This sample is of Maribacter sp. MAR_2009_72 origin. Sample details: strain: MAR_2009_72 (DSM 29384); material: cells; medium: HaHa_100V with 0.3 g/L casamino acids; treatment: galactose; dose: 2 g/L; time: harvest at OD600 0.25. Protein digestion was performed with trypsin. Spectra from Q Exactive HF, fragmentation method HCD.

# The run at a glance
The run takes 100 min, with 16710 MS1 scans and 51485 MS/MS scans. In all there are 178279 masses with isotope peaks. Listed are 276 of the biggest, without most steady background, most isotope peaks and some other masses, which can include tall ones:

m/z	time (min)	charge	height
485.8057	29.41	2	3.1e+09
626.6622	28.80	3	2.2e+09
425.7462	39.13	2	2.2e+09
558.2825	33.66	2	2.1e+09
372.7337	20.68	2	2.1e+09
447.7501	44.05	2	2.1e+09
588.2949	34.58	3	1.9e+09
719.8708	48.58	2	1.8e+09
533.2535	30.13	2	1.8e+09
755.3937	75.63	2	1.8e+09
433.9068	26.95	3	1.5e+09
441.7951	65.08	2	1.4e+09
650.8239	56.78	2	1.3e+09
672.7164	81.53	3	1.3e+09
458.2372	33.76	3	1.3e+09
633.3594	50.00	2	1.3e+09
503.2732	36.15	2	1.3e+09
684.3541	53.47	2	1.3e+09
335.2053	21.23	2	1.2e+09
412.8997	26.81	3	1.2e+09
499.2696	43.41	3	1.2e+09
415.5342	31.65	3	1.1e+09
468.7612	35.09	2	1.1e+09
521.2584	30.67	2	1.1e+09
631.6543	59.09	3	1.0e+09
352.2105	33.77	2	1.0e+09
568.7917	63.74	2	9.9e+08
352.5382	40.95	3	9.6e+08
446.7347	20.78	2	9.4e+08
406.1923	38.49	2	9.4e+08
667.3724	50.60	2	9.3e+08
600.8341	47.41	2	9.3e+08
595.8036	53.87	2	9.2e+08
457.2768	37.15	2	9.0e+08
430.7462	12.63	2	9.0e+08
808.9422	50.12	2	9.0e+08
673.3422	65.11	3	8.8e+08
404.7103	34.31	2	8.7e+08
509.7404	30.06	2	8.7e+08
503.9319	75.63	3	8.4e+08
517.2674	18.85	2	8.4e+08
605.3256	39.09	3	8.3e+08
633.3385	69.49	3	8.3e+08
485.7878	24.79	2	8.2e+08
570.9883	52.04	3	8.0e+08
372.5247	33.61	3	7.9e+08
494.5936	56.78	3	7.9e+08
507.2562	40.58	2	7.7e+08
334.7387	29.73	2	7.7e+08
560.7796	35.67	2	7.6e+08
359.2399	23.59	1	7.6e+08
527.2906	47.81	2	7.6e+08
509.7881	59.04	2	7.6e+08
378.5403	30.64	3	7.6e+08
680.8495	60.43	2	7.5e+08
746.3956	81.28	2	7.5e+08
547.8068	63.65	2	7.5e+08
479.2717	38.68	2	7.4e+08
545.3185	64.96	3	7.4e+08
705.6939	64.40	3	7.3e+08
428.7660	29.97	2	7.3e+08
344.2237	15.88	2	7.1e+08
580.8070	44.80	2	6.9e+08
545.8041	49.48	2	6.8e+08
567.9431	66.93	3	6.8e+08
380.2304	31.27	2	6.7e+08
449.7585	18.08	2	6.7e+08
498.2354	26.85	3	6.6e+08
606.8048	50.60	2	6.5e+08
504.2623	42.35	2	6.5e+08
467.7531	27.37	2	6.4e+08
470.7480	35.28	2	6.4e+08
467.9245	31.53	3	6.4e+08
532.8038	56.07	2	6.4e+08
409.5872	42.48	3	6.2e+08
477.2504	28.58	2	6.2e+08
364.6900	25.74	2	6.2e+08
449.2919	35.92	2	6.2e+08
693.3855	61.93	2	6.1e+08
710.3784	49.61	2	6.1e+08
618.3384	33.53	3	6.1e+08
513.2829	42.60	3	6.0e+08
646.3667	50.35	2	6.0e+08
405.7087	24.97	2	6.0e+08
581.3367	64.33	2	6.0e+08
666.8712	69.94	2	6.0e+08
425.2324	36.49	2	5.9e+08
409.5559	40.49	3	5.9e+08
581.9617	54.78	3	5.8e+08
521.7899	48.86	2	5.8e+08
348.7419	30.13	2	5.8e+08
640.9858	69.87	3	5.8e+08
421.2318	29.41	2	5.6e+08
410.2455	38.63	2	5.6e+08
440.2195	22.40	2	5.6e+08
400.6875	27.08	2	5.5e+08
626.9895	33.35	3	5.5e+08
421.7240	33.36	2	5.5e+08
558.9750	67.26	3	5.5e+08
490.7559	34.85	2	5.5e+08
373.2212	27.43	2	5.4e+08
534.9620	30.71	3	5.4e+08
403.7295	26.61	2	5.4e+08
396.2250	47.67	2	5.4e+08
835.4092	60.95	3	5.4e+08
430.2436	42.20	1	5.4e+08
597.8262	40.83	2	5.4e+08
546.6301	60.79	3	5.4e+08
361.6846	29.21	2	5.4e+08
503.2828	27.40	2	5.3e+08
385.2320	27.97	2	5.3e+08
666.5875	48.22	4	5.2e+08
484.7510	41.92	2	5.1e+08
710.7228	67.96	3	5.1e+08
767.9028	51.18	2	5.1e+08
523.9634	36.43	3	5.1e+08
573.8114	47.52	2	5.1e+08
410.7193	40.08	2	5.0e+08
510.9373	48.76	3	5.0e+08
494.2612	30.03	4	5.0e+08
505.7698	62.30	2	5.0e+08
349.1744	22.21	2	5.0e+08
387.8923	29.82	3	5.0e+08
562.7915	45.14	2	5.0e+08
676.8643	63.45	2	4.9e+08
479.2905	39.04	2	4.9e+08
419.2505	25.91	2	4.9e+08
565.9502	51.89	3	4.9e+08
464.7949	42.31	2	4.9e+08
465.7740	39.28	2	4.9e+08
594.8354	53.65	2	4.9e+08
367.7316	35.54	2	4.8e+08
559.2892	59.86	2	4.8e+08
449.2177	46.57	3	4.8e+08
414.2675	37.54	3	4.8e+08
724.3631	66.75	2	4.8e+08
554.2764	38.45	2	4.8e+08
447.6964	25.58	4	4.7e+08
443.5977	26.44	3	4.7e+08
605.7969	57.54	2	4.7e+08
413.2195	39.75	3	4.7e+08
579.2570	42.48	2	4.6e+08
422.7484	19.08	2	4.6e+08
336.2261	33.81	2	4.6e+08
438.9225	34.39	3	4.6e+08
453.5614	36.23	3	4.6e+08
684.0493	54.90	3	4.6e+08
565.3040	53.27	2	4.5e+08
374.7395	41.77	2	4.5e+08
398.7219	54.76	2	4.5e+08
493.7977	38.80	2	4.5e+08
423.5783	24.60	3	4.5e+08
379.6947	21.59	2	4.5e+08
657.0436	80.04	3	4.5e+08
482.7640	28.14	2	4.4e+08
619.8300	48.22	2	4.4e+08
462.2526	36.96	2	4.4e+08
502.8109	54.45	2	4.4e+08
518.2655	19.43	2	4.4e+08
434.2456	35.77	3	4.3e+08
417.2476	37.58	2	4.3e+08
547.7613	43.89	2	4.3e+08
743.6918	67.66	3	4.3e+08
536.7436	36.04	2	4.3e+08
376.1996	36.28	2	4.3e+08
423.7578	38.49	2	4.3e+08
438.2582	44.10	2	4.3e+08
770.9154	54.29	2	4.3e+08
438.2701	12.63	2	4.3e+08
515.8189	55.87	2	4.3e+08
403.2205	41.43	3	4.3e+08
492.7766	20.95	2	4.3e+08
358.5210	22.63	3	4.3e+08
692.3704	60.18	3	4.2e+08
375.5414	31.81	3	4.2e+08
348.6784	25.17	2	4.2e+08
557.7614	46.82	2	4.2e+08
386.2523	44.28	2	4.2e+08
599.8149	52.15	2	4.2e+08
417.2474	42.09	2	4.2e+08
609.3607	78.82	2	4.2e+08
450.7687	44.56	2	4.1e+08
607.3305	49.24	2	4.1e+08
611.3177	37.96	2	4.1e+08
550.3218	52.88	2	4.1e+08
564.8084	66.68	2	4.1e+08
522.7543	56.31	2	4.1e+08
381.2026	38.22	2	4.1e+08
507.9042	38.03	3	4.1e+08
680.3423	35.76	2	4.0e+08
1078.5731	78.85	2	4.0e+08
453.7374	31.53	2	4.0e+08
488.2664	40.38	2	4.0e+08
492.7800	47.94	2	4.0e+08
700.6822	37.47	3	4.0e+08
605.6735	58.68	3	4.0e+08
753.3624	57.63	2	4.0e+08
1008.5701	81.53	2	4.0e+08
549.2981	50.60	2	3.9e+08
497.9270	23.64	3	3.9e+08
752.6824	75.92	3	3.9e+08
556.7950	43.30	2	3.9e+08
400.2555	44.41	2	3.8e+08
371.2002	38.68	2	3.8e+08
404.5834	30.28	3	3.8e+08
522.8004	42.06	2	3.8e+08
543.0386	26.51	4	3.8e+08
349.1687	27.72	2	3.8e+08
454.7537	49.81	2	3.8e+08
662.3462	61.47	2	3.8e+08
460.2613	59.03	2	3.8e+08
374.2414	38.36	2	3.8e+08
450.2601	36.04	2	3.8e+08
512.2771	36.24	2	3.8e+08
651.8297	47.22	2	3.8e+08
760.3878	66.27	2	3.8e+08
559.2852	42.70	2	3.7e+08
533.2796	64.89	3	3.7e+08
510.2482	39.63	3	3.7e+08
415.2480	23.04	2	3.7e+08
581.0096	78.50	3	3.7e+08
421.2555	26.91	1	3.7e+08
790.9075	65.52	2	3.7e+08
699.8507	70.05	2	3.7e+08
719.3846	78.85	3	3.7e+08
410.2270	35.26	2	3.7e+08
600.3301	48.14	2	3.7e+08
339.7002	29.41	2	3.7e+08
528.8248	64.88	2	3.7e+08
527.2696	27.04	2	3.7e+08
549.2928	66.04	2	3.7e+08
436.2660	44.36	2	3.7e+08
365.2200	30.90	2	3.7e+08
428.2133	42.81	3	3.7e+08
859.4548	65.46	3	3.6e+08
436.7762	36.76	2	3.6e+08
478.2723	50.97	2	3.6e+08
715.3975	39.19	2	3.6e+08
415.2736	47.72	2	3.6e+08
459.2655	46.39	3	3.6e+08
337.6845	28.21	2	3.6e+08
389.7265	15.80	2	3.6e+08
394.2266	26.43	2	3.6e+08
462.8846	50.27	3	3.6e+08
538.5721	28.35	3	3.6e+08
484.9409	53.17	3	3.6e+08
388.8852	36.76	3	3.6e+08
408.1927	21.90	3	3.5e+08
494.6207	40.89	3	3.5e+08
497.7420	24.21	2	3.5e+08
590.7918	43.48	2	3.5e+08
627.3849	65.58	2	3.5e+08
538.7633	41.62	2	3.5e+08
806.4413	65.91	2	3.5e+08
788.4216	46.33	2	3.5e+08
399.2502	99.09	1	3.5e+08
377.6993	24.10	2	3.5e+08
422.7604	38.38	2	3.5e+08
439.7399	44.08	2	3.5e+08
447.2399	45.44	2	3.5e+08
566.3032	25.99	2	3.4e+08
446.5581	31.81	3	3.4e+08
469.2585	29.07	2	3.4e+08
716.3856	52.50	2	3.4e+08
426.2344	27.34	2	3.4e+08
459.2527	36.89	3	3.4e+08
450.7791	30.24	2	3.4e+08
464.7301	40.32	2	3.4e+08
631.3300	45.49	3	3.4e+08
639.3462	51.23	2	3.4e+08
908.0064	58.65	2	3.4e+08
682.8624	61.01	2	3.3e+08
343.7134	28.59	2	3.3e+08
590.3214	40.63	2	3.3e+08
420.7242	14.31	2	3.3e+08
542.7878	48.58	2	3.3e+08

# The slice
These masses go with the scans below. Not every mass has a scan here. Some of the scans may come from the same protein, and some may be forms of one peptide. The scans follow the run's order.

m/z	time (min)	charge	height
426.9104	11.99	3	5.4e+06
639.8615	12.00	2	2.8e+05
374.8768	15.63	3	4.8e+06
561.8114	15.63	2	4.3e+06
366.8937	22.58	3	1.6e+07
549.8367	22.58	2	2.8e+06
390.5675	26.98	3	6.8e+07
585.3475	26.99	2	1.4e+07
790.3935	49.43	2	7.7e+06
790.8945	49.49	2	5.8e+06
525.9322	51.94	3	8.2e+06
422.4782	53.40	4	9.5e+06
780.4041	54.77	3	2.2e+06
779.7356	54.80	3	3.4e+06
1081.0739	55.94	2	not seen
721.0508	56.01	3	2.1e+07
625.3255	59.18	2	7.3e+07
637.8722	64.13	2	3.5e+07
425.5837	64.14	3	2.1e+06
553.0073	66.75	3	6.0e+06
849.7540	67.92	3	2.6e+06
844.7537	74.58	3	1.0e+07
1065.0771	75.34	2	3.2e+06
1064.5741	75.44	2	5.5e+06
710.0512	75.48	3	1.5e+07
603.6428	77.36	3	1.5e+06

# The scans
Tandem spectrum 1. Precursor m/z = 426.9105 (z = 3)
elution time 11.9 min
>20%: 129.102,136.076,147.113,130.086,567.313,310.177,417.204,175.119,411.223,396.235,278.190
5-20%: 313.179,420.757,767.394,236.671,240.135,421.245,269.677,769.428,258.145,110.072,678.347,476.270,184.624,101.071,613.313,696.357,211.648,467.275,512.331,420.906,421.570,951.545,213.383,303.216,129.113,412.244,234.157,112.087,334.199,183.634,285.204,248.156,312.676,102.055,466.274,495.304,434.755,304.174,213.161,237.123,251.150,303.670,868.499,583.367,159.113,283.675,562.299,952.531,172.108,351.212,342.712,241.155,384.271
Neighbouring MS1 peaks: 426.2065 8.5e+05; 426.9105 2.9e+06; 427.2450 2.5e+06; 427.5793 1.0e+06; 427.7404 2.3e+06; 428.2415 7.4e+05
Rank 1: RKVQAEGVTYK
How sure: near certain
Protein: Chaperone protein DnaJ (dnaJ, A0A1H4P961, Maribacter dokdonensis)
Annotated peaks: 101.071 [imm Q], 102.055 [imm E], 112.087 [imm R-NH3], 129.102 [y1-H2O], 129.113 [a1], 130.086 [y1-NH3], 136.076 [imm Y], 147.113 [y1], 183.634 [b3-H2O 2+], 240.135 [int. GVT-H2O], 248.156 [b4-NH3 2+], 258.145 [int. GVT], 283.675 [b5-NH3 2+], 285.204 [b2], 310.177 [y2], 384.271 [b3], 411.223 [y3], 420.906 [prec-H2O 3+], 434.755 [b8 2+], 476.270 [b9-H2O 2+], 495.304 [b4-NH3], 512.331 [b4], 567.313 [y5], 583.367 [b5], 678.347 [y6-H2O], 696.357 [y6], 767.394 [y7], 769.428 [b7], 868.499 [b8], 951.545 [b9-H2O], 952.531 [b9-NH3]

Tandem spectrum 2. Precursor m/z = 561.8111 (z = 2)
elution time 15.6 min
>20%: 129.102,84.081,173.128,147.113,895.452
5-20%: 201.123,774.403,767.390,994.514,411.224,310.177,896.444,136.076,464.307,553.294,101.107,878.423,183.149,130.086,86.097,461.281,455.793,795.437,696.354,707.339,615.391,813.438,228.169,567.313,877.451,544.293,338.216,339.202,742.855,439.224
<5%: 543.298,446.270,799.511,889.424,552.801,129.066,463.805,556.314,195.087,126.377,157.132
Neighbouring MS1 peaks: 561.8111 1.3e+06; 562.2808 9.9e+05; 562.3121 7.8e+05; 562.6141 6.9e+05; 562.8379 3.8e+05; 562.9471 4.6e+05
Compared with scan 1, the neutral mass is about 156.10 Da lighter. Shared peaks include that scan's y1, y2, y3, y5, y6 and y7. Shifted by that mass: that scan's b3 to 228.169 (b2 here).
Rank 1: KVQAEGVTYK
How sure: near certain
Protein: Chaperone protein DnaJ (dnaJ, A0A1H4P961, Maribacter dokdonensis)
Annotated peaks: 84.081 [imm K-NH3], 101.107 [a1], 129.102 [y1-H2O], 130.086 [y1-NH3], 136.076 [imm Y], 147.113 [y1], 228.169 [b2], 310.177 [y2], 338.216 [b3-H2O], 339.202 [b3-NH3], 411.224 [y3], 439.224 [y8-H2O 2+], 552.801 [prec-H2O 2+], 553.294 [prec-NH3 2+], 556.314 [b5], 567.313 [y5], 696.354 [y6], 767.390 [y7], 795.437 [b8-H2O], 813.438 [b8], 877.451 [y8-H2O], 878.423 [y8-NH3], 895.452 [y8], 994.514 [y9]

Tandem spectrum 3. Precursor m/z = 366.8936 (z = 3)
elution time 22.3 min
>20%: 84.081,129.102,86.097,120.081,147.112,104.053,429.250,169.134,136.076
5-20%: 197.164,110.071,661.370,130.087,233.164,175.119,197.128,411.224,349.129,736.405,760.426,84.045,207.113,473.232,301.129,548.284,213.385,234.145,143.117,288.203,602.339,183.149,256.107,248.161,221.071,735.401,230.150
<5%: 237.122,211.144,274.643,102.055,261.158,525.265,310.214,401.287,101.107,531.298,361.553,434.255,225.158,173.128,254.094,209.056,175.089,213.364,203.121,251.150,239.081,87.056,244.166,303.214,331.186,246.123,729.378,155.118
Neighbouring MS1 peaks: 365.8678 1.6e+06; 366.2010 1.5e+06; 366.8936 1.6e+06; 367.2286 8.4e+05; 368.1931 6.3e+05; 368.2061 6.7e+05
Rank 1: KIPVLHYTK
How sure: near certain
Annotated peaks: 84.081 [imm K-NH3], 86.097 [imm L/I], 101.107 [a1], 110.071 [imm H], 129.102 [y1-H2O], 130.087 [y1-NH3], 136.076 [imm Y], 147.112 [y1], 211.144 [b4-NH3 2+], 225.158 [b2-NH3], 230.150 [y2-H2O], 248.161 [y2], 274.643 [y4 2+], 310.214 [int. IPV], 331.186 [y5 2+], 411.224 [y3], 429.250 [y7 2+], 548.284 [y4], 661.370 [y5], 760.426 [y6]

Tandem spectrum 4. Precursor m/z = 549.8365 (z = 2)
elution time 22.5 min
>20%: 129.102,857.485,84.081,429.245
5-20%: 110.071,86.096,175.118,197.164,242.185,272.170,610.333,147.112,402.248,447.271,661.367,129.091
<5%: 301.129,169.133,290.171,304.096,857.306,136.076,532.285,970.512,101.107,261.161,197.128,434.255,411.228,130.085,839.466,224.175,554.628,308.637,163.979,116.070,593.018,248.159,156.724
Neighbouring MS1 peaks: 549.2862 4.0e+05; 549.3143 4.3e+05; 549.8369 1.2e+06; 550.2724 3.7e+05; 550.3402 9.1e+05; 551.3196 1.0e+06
The same neutral mass as scan 3, at another charge and at about the same time. Shared peaks include scan 3's y1, y2, y3, y5 and y7 2+.
Rank 1: KIPVLHYTK
How sure: near certain
Annotated peaks: 84.081 [imm K-NH3], 86.096 [imm L/I], 101.107 [a1], 110.071 [imm H], 129.102 [y1-H2O], 130.085 [y1-NH3], 136.076 [imm Y], 147.112 [y1], 224.175 [b2-H2O], 242.185 [b2], 248.159 [y2], 411.228 [y3], 429.245 [y7 2+], 447.271 [int. PVLH], 610.333 [int. PVLHY], 661.367 [y5], 839.466 [y7-H2O], 857.485 [y7]

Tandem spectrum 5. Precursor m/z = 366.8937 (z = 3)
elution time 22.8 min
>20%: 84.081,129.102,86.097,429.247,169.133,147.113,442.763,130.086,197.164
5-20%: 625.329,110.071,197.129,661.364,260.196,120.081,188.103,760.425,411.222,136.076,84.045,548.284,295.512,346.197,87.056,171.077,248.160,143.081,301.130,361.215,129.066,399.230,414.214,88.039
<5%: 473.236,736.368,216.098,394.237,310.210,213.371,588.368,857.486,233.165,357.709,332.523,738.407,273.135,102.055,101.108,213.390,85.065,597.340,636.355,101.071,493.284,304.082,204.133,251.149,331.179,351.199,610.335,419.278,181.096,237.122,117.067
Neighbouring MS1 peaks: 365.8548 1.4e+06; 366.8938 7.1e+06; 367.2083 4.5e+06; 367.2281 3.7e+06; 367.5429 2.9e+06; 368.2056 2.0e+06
The same precursor as scan 3. The peaks in common include that scan's y1, y2, y3, y4, y5, y6 and y7 2+.
Rank 1: KIPVLHYTK
How sure: near certain
Annotated peaks: 84.081 [imm K-NH3], 86.097 [imm L/I], 101.108 [a1], 110.071 [imm H], 129.102 [y1-H2O], 130.086 [y1-NH3], 136.076 [imm Y], 147.113 [y1], 248.160 [y2], 310.210 [int. IPV], 361.215 [prec-NH3 3+], 411.222 [y3], 414.214 [int. LHY], 429.247 [y7 2+], 548.284 [y4], 610.335 [int. PVLHY], 661.364 [y5], 760.425 [y6], 857.486 [y7]

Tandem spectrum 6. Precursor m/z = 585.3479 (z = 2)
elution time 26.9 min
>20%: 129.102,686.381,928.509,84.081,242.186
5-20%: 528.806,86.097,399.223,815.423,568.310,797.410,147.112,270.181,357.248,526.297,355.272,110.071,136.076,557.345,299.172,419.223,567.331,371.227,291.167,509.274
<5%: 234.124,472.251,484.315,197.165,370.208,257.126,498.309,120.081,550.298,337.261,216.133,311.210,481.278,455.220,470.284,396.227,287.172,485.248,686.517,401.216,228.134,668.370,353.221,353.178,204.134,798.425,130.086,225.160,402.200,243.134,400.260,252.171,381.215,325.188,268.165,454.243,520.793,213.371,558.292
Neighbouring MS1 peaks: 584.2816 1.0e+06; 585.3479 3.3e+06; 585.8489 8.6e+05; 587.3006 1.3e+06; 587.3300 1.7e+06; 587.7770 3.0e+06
Rank 1: IKLEPGIQSGK
How sure: near certain
Protein: Chaperone protein DnaJ (dnaJ, A0A1H4P961, Maribacter dokdonensis)
Annotated peaks: 84.081 [imm K-NH3], 86.097 [imm L/I], 129.102 [y1-H2O], 130.086 [y1-NH3], 147.112 [y1], 204.134 [y2], 225.160 [b2-NH3], 242.186 [b2], 243.134 [int. LE], 268.165 [int. PGI], 291.167 [y3], 299.172 [int. GIQ], 337.261 [b3-H2O], 355.272 [b3], 371.227 [int. KLE], 401.216 [y4-H2O], 402.200 [y4-NH3], 419.223 [y4], 484.315 [b4], 528.806 [y10 2+], 668.370 [y7-H2O], 686.381 [y7], 797.410 [y8-H2O], 815.423 [y8], 928.509 [y9]

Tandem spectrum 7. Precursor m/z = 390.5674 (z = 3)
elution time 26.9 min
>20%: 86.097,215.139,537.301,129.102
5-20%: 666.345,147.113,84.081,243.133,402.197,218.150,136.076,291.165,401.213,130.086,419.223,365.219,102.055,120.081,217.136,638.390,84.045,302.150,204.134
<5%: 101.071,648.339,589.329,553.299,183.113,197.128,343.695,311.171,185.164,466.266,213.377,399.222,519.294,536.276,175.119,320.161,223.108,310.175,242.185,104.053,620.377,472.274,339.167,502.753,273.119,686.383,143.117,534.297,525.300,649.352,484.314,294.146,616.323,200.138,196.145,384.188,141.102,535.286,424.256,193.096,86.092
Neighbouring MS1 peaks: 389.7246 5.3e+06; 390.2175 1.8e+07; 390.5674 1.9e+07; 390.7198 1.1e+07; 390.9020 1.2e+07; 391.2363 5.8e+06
The same neutral mass as scan 6, in a different charge state and at about the same time. Recurring here: that scan's b2, b4, y1, y2, y3, y4 and y7.
Rank 1: IKLEPGIQSGK
How sure: near certain
Protein: Chaperone protein DnaJ (dnaJ, A0A1H4P961, Maribacter dokdonensis)
Annotated peaks: 84.045 [imm E-H2O], 84.081 [imm K-NH3], 86.097 [imm L/I], 101.071 [imm Q], 102.055 [imm E], 129.102 [y1-H2O], 130.086 [y1-NH3], 147.113 [y1], 204.134 [y2], 215.139 [int. LE-CO], 242.185 [b2], 243.133 [int. LE], 273.119 [int. QSG], 291.165 [y3], 310.175 [y9 3+], 343.695 [y7 2+], 401.213 [y4-H2O], 402.197 [y4-NH3], 419.223 [y4], 484.314 [b4], 589.329 [y6], 620.377 [b6-H2O], 638.390 [b6], 686.383 [y7]

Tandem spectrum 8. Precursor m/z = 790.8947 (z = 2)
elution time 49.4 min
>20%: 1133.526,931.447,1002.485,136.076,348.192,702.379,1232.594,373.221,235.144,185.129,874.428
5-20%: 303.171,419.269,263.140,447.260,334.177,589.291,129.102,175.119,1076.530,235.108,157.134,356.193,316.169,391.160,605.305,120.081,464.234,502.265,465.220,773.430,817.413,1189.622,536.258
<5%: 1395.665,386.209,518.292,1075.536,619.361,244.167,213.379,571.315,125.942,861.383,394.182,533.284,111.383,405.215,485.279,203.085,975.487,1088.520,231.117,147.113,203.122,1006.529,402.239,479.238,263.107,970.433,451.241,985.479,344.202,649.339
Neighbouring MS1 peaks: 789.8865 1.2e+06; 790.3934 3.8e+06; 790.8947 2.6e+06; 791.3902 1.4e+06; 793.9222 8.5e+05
Rank 1: LAYVMAGGDLSEPTR via the M+1 peak
How sure: near certain
Annotated peaks: 136.076 [imm Y], 157.134 [a2], 175.119 [y1], 185.129 [b2], 203.085 [int. MA], 203.122 [int. VM-CO], 231.117 [int. VM], 235.108 [int. AY], 235.144 [int. YV-CO], 263.140 [int. YV], 334.177 [int. AYV], 348.192 [b3], 356.193 [y3-NH3], 373.221 [y3], 394.182 [int. YVM], 419.269 [a4], 447.260 [b4], 465.220 [int. AYVM], 502.265 [y4], 589.291 [y5], 649.339 [b6], 702.379 [y6], 817.413 [y7], 874.428 [y8], 931.447 [y9], 1002.485 [y10], 1133.526 [y11], 1232.594 [y12], 1395.665 [y13]

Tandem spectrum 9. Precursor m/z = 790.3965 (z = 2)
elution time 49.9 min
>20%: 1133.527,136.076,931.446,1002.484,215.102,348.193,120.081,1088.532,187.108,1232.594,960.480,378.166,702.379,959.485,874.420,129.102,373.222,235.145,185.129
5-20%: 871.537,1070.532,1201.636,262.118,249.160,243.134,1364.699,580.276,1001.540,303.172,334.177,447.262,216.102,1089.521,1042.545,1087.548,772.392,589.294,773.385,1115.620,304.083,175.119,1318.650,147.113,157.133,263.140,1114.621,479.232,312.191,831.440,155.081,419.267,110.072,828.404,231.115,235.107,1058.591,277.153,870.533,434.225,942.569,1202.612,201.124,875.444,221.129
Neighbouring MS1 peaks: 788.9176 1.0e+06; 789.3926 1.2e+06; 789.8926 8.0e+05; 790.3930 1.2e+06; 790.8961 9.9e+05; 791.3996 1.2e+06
Rank 1: LAYVMAGGDLSEPTR
How sure: near certain
Annotated peaks: 136.076 [imm Y], 157.133 [a2], 175.119 [y1], 185.129 [b2], 201.124 [int. LS], 231.115 [int. VM], 235.107 [int. AY], 235.145 [int. YV-CO], 263.140 [int. YV], 334.177 [int. AYV], 348.193 [b3], 373.222 [y3], 419.267 [a4], 447.262 [b4], 589.294 [y5], 702.379 [y6], 874.420 [y8], 931.446 [y9], 1002.484 [y10], 1133.527 [y11], 1232.594 [y12]

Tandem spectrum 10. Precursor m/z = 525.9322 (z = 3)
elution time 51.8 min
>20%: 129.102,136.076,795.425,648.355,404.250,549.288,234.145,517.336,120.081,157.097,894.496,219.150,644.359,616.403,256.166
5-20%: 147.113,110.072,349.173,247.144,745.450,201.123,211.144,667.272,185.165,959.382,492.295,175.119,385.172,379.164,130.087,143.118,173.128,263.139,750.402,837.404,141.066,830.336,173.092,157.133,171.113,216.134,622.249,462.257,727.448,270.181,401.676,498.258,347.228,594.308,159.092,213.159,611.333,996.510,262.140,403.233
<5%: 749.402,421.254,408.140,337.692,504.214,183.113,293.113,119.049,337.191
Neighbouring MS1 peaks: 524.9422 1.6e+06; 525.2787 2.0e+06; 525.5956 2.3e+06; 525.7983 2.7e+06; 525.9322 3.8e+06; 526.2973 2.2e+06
Rank 1: MKEDYYEVLGISK via the M+1 peak
How sure: near certain
Protein: Chaperone protein DnaJ (dnaJ, A0A1H4P961, Maribacter dokdonensis)
Annotated peaks: 129.102 [y1-H2O], 130.087 [y1-NH3], 136.076 [imm Y], 147.113 [y1], 216.134 [y2-H2O], 234.145 [y2], 270.181 [int. VLG], 347.228 [y3], 404.250 [y4], 408.140 [int. EDY], 504.214 [b4], 517.336 [y5], 616.403 [y6], 667.272 [b5], 745.450 [y7], 830.336 [b6], 959.382 [b7]

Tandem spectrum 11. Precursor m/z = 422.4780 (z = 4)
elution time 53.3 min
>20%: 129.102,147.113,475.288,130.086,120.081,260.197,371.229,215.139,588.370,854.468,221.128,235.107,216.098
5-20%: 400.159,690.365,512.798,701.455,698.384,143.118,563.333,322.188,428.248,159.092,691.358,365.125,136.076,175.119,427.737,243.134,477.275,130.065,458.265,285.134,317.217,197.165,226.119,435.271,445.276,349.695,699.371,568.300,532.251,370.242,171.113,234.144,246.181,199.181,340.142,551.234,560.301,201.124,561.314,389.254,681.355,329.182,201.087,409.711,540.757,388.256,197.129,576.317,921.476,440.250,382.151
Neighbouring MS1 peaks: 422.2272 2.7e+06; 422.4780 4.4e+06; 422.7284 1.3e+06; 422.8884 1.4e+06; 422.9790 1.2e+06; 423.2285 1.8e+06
Rank 1: DFHLDNDKLLSQIK via the M+1 peak
How sure: near certain
Annotated peaks: 120.081 [imm F], 129.102 [y1-H2O], 130.086 [y1-NH3], 147.113 [y1], 235.107 [a2], 260.197 [y2], 329.182 [int. LSQ], 370.242 [y3-H2O], 371.229 [y3-NH3], 382.151 [b3-H2O], 388.256 [y3], 400.159 [b3], 458.265 [y4-NH3], 475.288 [y4], 540.757 [b9-H2O 2+], 588.370 [y5], 701.455 [y6]

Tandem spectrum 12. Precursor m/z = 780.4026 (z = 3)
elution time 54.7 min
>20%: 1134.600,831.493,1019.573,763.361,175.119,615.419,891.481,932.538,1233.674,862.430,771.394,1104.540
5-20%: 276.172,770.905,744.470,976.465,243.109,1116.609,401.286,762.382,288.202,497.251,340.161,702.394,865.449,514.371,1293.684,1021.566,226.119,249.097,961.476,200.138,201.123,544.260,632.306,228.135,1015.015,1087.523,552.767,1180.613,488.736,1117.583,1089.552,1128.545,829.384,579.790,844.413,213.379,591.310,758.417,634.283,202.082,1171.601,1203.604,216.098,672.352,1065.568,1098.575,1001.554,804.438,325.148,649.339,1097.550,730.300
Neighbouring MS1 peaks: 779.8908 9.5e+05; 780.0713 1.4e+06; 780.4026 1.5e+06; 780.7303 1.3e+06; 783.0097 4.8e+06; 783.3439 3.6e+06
Rank 1: FKVSEGDVNQVDSTSETILLR via the M+2 peak
How sure: near certain
Annotated peaks: 175.119 [y1], 200.138 [int. QV-CO], 228.135 [int. QV], 243.109 [int. NQ], 276.172 [b2], 288.202 [y2], 401.286 [y3], 488.736 [b9 2+], 514.371 [y4], 544.260 [b10-NH3 2+], 552.767 [b10 2+], 591.310 [b5], 615.419 [y5], 672.352 [y12-H2O 2+], 744.470 [y6], 763.361 [b7], 831.493 [y7], 844.413 [b8-H2O], 862.430 [b8], 932.538 [y8], 976.465 [b9], 1001.554 [y9-H2O], 1019.573 [y9], 1104.540 [b10], 1117.583 [y10-NH3], 1134.600 [y10], 1203.604 [b11], 1233.674 [y11]

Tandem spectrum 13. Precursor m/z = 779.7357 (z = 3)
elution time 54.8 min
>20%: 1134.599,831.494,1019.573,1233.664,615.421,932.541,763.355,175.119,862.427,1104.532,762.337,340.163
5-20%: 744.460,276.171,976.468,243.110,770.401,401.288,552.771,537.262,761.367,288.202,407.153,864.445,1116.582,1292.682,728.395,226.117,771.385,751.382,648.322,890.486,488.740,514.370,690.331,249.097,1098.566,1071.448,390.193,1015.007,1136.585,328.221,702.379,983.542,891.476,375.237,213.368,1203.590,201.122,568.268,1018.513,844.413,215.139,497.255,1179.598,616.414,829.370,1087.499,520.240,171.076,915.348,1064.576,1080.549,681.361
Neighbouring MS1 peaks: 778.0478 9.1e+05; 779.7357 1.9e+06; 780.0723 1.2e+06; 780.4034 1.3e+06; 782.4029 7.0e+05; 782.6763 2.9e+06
Rank 1: FKVSEGDVNQVDSTSETILLR
How sure: near certain
Annotated peaks: 175.119 [y1], 215.139 [int. TI], 243.110 [int. NQ], 276.171 [b2], 288.202 [y2], 328.221 [int. TIL], 375.237 [b3], 401.288 [y3], 488.740 [b9 2+], 514.370 [y4], 552.771 [b10 2+], 615.421 [y5], 681.361 [y12 2+], 744.460 [y6], 763.355 [b7], 831.494 [y7], 844.413 [b8-H2O], 862.427 [b8], 932.541 [y8], 976.468 [b9], 1019.573 [y9], 1087.499 [b10-NH3], 1104.532 [b10], 1116.582 [y10-H2O], 1134.599 [y10], 1203.590 [b11], 1233.664 [y11]

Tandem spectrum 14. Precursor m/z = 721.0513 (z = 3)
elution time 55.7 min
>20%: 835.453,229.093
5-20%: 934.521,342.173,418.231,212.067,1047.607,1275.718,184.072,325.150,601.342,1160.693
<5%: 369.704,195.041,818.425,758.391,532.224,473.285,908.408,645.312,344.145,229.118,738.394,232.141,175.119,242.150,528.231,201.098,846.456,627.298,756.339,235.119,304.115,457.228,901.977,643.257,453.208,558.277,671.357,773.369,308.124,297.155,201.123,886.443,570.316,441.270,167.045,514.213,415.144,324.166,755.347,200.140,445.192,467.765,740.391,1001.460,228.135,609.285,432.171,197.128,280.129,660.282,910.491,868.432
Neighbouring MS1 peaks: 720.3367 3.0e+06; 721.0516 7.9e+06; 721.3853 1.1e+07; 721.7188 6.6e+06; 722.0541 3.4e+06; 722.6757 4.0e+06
Rank 1: NNLQSTDIDLLVPHQANLR
How sure: near certain
Annotated peaks: 175.119 [y1], 197.128 [int. VP], 200.140 [int. NL-CO], 201.098 [a2], 201.123 [int. DI-CO], 212.067 [b2-NH3], 228.135 [int. NL], 229.093 [b2], 229.118 [int. DI], 235.119 [int. PH], 242.150 [int. LQ], 304.115 [int. STD], 324.166 [b3-H2O], 325.150 [b3-NH3], 342.173 [b3], 344.145 [int. DID], 369.704 [y6 2+], 418.231 [y7 2+], 432.171 [int. QSTD], 441.270 [int. DLLV], 445.192 [int. TDID], 453.208 [b4-NH3], 457.228 [int. DIDL], 467.765 [y8 2+], 473.285 [y4], 601.342 [y5], 738.394 [y6], 818.425 [y7-NH3], 835.453 [y7], 846.456 [y15 2+], 901.977 [y16-NH3 2+], 910.491 [y16 2+], 934.521 [y8], 1001.460 [b9], 1047.607 [y9], 1160.693 [y10], 1275.718 [y11]

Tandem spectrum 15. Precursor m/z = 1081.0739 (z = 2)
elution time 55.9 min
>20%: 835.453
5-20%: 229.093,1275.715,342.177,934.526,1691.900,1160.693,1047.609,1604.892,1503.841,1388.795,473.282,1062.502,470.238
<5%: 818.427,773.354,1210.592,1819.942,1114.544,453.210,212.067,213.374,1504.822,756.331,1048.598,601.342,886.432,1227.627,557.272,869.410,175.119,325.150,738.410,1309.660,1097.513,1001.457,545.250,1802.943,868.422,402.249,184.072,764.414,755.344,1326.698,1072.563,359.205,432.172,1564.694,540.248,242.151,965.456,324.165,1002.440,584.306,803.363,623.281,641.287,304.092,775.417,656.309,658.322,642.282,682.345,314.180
The same neutral mass as scan 14, at another charge and at about the same time. Shared peaks include scan 14's y4, y5, y6, y7, y8, y9, y10 and y11.
Rank 1: NNLQSTDIDLLVPHQANLR
How sure: near certain
Annotated peaks: 175.119 [y1], 212.067 [b2-NH3], 229.093 [b2], 242.151 [int. LQ], 314.180 [a3], 324.165 [b3-H2O], 325.150 [b3-NH3], 342.177 [b3], 402.249 [y3], 432.172 [int. QSTD], 453.210 [b4-NH3], 470.238 [b4], 473.282 [y4], 540.248 [b5-NH3], 557.272 [b5], 584.306 [y5-NH3], 601.342 [y5], 641.287 [b6-NH3], 658.322 [b6], 738.410 [y6], 755.344 [b7-H2O], 773.354 [b7], 818.427 [y7-NH3], 835.453 [y7], 868.422 [b8-H2O], 869.410 [b8-NH3], 886.432 [b8], 934.526 [y8], 1001.457 [b9], 1047.609 [y9], 1072.563 [prec-NH3 2+], 1097.513 [b10-NH3], 1114.544 [b10], 1160.693 [y10], 1210.592 [b11-NH3], 1227.627 [b11], 1275.715 [y11], 1309.660 [b12-NH3], 1326.698 [b12], 1388.795 [y12], 1503.841 [y13], 1604.892 [y14], 1691.900 [y15], 1802.943 [y16-NH3], 1819.942 [y16]

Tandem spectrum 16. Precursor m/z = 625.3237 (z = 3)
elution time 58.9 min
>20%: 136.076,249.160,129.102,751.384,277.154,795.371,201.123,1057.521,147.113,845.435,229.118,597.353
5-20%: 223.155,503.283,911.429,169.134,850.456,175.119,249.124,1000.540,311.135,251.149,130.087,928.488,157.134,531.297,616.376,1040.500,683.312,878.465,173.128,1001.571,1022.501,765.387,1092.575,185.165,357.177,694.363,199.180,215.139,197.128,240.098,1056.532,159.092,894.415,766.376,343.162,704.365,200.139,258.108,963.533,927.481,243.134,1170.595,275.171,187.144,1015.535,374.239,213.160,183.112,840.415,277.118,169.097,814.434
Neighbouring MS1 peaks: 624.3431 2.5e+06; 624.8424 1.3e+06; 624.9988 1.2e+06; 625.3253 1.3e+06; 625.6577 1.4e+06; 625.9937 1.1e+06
Rank 1: PVADNWVELVGYGGNKR
How sure: near certain
Annotated peaks: 136.076 [imm Y], 159.092 [imm W], 169.134 [a2], 175.119 [y1], 197.128 [b2], 531.297 [y5], 683.312 [b6], 694.363 [y6], 751.384 [y7], 850.456 [y8], 911.429 [b8], 963.533 [y9], 1092.575 [y10]

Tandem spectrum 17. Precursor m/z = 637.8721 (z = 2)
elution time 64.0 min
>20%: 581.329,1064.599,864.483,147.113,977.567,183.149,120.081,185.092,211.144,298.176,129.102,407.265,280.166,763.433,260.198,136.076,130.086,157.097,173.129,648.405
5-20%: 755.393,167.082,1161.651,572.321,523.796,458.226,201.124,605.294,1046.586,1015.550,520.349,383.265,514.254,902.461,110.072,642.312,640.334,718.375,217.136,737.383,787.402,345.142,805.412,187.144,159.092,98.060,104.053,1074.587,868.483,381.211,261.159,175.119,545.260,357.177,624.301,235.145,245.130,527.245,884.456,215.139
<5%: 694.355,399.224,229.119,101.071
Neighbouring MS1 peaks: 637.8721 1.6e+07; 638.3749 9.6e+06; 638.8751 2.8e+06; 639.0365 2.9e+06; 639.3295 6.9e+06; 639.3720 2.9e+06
Rank 1: LPSLTDQIFIK
How sure: near certain
Protein: Nucleotide modification associated domain-containing protein (SAMN05192540_2138, A0A1H4P2W8, Maribacter dokdonensis)
Annotated peaks: 101.071 [imm Q], 120.081 [imm F], 129.102 [y1-H2O], 130.086 [y1-NH3], 147.113 [y1], 157.097 [int. PS-CO], 167.082 [int. PS-H2O], 173.129 [int. SL-CO], 183.149 [a2], 185.092 [int. PS], 187.144 [int. LT-CO], 201.124 [int. SL], 211.144 [b2], 215.139 [int. LT], 260.198 [y2], 261.159 [int. IF], 280.166 [b3-H2O], 298.176 [b3], 345.142 [int. TDQ], 357.177 [int. DQI], 399.224 [int. PSLT], 407.265 [y3], 458.226 [int. LTDQ], 514.254 [int. PSLTD], 520.349 [y4], 523.796 [y9-H2O 2+], 572.321 [y10-H2O 2+], 581.329 [y10 2+], 642.312 [int. PSLTDQ], 648.405 [y5], 737.383 [b7-H2O], 755.393 [b7], 763.433 [y6], 864.483 [y7], 868.483 [b8], 977.567 [y8], 1015.550 [b9], 1046.586 [y9-H2O], 1064.599 [y9], 1161.651 [y10]

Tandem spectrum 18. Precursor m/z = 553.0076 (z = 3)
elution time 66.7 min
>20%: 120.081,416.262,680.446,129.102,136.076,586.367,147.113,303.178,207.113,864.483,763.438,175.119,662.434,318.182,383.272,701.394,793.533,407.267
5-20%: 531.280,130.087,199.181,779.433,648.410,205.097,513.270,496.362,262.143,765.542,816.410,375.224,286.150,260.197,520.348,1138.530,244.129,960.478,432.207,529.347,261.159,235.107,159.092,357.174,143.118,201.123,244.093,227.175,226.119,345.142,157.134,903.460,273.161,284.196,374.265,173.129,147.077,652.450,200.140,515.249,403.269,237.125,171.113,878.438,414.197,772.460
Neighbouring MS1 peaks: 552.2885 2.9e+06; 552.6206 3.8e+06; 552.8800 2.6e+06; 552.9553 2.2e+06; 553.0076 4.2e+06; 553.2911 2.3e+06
Compared with scan 17, this peptide measures about 382.27 Da heavier. Shared peaks include that scan's y1, y2, y3, y4, y5, y6 and y7. Shifted by that mass, divided by the ion's charge: that scan's b3 to 680.446 (b6 here), y10 2+ to 772.460 (y13 2+ here).
Rank 1: ILRLPSLTDQIFIK
How sure: near certain
Protein: Nucleotide modification associated domain-containing protein (SAMN05192540_2138, A0A1H4P2W8, Maribacter dokdonensis)
Annotated peaks: 120.081 [imm F], 129.102 [y1-H2O], 130.087 [y1-NH3], 147.113 [y1], 199.181 [a2], 227.175 [b2], 260.197 [y2], 345.142 [int. TDQ], 357.174 [int. DQI], 383.272 [b3], 407.267 [y3], 496.362 [b4], 520.348 [y4], 648.410 [y5], 652.450 [a6], 662.434 [b6-H2O], 680.446 [b6], 763.438 [y6], 772.460 [y13 2+], 793.533 [b7], 864.483 [y7]

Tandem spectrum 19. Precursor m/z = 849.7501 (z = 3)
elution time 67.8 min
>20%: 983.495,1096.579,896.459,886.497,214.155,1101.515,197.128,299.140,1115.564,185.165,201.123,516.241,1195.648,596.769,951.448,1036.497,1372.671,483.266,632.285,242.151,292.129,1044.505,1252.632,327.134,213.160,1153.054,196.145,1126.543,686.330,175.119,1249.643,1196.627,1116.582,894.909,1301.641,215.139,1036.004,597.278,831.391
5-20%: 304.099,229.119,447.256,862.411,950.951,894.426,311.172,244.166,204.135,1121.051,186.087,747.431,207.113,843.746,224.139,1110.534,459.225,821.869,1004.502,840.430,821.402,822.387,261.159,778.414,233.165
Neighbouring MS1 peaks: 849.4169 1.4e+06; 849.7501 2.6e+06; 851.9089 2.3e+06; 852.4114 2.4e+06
Rank 1: QLSFGLLDM[+15.9949]SWHGGDPTQISNVK via the M+1 peak
How sure: very likely
Annotated peaks: 214.155 [a2], 224.139 [b2-H2O], 242.151 [b2], 292.129 [int. SFG], 311.172 [b3-H2O], 447.256 [y4], 459.225 [b4-NH3], 821.869 [b15-H2O 2+], 843.746 [prec-NH3 3+], 886.497 [y8], 950.951 [y17 2+], 951.448 [y17 2+ M+1], 1036.004 [y19 2+], 1036.497 [y19 2+ M+1], 1115.564 [y11], 1121.051 [y21-CH4SO 2+], 1153.054 [y21 2+], 1252.632 [y12]

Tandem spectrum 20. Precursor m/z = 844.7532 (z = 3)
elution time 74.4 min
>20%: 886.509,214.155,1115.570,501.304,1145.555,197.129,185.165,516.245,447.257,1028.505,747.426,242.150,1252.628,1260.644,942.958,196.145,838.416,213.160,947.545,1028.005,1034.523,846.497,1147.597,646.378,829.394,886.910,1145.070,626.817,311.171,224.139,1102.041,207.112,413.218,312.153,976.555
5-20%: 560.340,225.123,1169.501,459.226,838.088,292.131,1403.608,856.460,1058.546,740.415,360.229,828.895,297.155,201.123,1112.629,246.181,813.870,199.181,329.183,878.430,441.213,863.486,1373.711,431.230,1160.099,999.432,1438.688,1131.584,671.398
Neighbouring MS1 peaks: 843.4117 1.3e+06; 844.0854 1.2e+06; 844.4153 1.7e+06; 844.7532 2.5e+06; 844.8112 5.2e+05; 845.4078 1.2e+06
Rank 1: QLSFGLLDMSWHGGDPTQISNVK via the M+2 peak
How sure: near certain
Annotated peaks: 201.123 [int. LS], 214.155 [a2], 224.139 [b2-H2O], 225.123 [b2-NH3], 242.150 [b2], 246.181 [y2], 292.131 [int. SFG], 311.171 [b3-H2O], 312.153 [b3-NH3], 329.183 [b3], 360.229 [y3], 447.257 [y4], 459.226 [b4-NH3], 516.245 [b5-NH3], 560.340 [y5], 626.817 [y12 2+], 813.870 [b15-H2O 2+], 828.895 [y15 2+], 829.394 [y15 2+ M+1], 838.088 [prec-H2O 3+], 838.416 [prec-NH3 3+], 856.460 [b8-H2O], 886.509 [y8], 942.958 [y17 2+], 1028.005 [y19 2+], 1028.505 [y19 2+ M+1], 1058.546 [y10], 1115.570 [y11], 1252.628 [y12]

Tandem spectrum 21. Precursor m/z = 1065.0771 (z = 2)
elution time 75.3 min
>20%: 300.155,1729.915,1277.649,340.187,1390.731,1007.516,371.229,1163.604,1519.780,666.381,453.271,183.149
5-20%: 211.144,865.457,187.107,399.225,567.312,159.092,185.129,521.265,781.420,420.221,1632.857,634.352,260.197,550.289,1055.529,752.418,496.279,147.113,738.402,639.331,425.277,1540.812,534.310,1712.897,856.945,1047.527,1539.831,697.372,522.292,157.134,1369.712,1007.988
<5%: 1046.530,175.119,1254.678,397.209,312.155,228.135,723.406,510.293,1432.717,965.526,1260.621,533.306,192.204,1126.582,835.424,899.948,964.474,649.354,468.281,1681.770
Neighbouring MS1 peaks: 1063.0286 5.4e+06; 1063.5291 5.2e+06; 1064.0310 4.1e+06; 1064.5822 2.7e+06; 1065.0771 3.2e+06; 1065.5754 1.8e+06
Rank 1: IADVPIEINVGPEFLTGSTR via the M+1 peak
How sure: near certain
Annotated peaks: 157.134 [a2], 175.119 [y1], 183.149 [int. PI-CO], 185.129 [b2], 211.144 [int. PI], 228.135 [int. IN], 300.155 [b3], 312.155 [int. DVP], 340.187 [int. PIE], 371.229 [a4], 399.225 [b4], 420.221 [y4], 453.271 [int. PIEI], 468.281 [a5], 496.279 [b5], 521.265 [y5], 567.312 [int. PIEIN], 634.352 [y6], 639.331 [y12 2+], 666.381 [int. PIEINV], 738.402 [b7], 781.420 [y7], 856.945 [y16-NH3 2+], 865.457 [y16 2+], 965.526 [b9], 1007.516 [y9], 1046.530 [y10-H2O], 1047.527 [y10-H2O M+1], 1163.604 [y11], 1260.621 [y12-NH3], 1277.649 [y12], 1390.731 [y13], 1519.780 [y14], 1632.857 [y15], 1712.897 [y16-NH3], 1729.915 [y16]

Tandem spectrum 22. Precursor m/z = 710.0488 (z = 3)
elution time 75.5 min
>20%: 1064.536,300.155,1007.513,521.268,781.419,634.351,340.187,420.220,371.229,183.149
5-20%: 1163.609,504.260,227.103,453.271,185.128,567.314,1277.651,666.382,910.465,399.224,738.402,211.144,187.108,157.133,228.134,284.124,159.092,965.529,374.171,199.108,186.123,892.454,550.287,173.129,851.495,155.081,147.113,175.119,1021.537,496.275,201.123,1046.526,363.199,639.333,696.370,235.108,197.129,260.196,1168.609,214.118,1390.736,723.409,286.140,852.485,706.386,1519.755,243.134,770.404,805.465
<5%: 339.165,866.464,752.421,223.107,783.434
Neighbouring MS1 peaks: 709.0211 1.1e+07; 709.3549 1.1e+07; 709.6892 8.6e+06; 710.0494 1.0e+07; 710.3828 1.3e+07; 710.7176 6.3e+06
Rank 1: IADVPIEINVGPEFLTGSTR
How sure: near certain
Annotated peaks: 155.081 [int. GP], 157.133 [a2], 175.119 [y1], 183.149 [int. PI-CO], 185.128 [b2], 186.123 [int. NV-CO], 197.129 [int. VP], 199.108 [int. PE-CO], 211.144 [int. PI], 214.118 [int. NV], 227.103 [int. PE], 228.134 [int. IN], 243.134 [int. IE], 284.124 [int. GPE], 286.140 [int. ADV], 300.155 [b3], 340.187 [int. PIE], 363.199 [y3], 371.229 [a4], 374.171 [int. PEF], 399.224 [b4], 420.220 [y4], 453.271 [int. PIEI], 496.275 [b5], 504.260 [y9 2+], 521.268 [y5], 567.314 [int. PIEIN], 634.351 [y6], 639.333 [y12 2+], 666.382 [int. PIEINV], 738.402 [b7], 781.419 [y7], 851.495 [b8], 892.454 [y8-H2O], 910.465 [y8], 965.529 [b9], 1007.513 [y9], 1046.526 [y10-H2O], 1064.536 [y10], 1163.609 [y11], 1277.651 [y12], 1390.736 [y13]

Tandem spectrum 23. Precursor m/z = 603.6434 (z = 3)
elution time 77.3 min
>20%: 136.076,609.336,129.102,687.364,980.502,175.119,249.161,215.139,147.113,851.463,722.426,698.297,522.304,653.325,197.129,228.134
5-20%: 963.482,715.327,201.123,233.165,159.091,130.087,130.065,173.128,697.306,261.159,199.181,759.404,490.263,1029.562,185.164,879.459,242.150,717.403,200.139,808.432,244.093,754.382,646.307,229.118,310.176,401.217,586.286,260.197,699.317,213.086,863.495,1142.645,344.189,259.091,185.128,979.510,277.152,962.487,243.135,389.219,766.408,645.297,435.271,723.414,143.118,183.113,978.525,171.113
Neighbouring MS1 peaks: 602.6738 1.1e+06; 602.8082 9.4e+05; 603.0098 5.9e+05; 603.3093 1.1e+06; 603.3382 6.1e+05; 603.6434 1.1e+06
Rank 1: none found

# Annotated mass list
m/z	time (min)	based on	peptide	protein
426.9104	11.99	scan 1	RKVQAEGVTYK	dnaJ
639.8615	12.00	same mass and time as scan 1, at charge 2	RKVQAEGVTYK	dnaJ
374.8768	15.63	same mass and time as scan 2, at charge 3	KVQAEGVTYK	dnaJ
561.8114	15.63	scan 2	KVQAEGVTYK	dnaJ
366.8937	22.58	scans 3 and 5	KIPVLHYTK	-
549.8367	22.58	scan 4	KIPVLHYTK	-
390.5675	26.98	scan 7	IKLEPGIQSGK	dnaJ
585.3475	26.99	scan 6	IKLEPGIQSGK	dnaJ
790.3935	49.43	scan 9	LAYVMAGGDLSEPTR	-
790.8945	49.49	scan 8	LAYVMAGGDLSEPTR via the M+1 peak	-
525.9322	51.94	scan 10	MKEDYYEVLGISK via the M+1 peak	dnaJ
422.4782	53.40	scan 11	DFHLDNDKLLSQIK via the M+1 peak	-
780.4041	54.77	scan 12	FKVSEGDVNQVDSTSETILLR via the M+2 peak	-
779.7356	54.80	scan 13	FKVSEGDVNQVDSTSETILLR	-
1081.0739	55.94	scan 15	NNLQSTDIDLLVPHQANLR	-
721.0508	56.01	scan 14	NNLQSTDIDLLVPHQANLR	-
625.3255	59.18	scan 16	PVADNWVELVGYGGNKR	-
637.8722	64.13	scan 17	LPSLTDQIFIK	Nucleotide modification associated domain-containing protein (A0A1H4P2W8)
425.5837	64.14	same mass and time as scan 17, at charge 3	LPSLTDQIFIK	Nucleotide modification associated domain-containing protein (A0A1H4P2W8)
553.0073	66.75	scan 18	ILRLPSLTDQIFIK	Nucleotide modification associated domain-containing protein (A0A1H4P2W8)
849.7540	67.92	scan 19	QLSFGLLDM[+15.9949]SWHGGDPTQISNVK via the M+1 peak	-
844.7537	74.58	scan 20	QLSFGLLDMSWHGGDPTQISNVK via the M+2 peak	-
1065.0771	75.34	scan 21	IADVPIEINVGPEFLTGSTR via the M+1 peak	-
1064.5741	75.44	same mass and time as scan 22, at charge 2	IADVPIEINVGPEFLTGSTR	-
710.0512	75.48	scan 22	IADVPIEINVGPEFLTGSTR	-
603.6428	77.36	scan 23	unassigned	-

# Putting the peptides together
- Scans 1, 2, 6, 7 and 10: 4 peptides of Chaperone protein DnaJ (dnaJ, A0A1H4P961, Maribacter dokdonensis). These scans cover residues 1-13, 147-157 and 293-303 of its 372 residues.
- Scans 17 and 18: 2 peptides of Nucleotide modification associated domain-containing protein (SAMN05192540_2138, A0A1H4P2W8, Maribacter dokdonensis). These scans cover residues 32-45 of its 182 residues.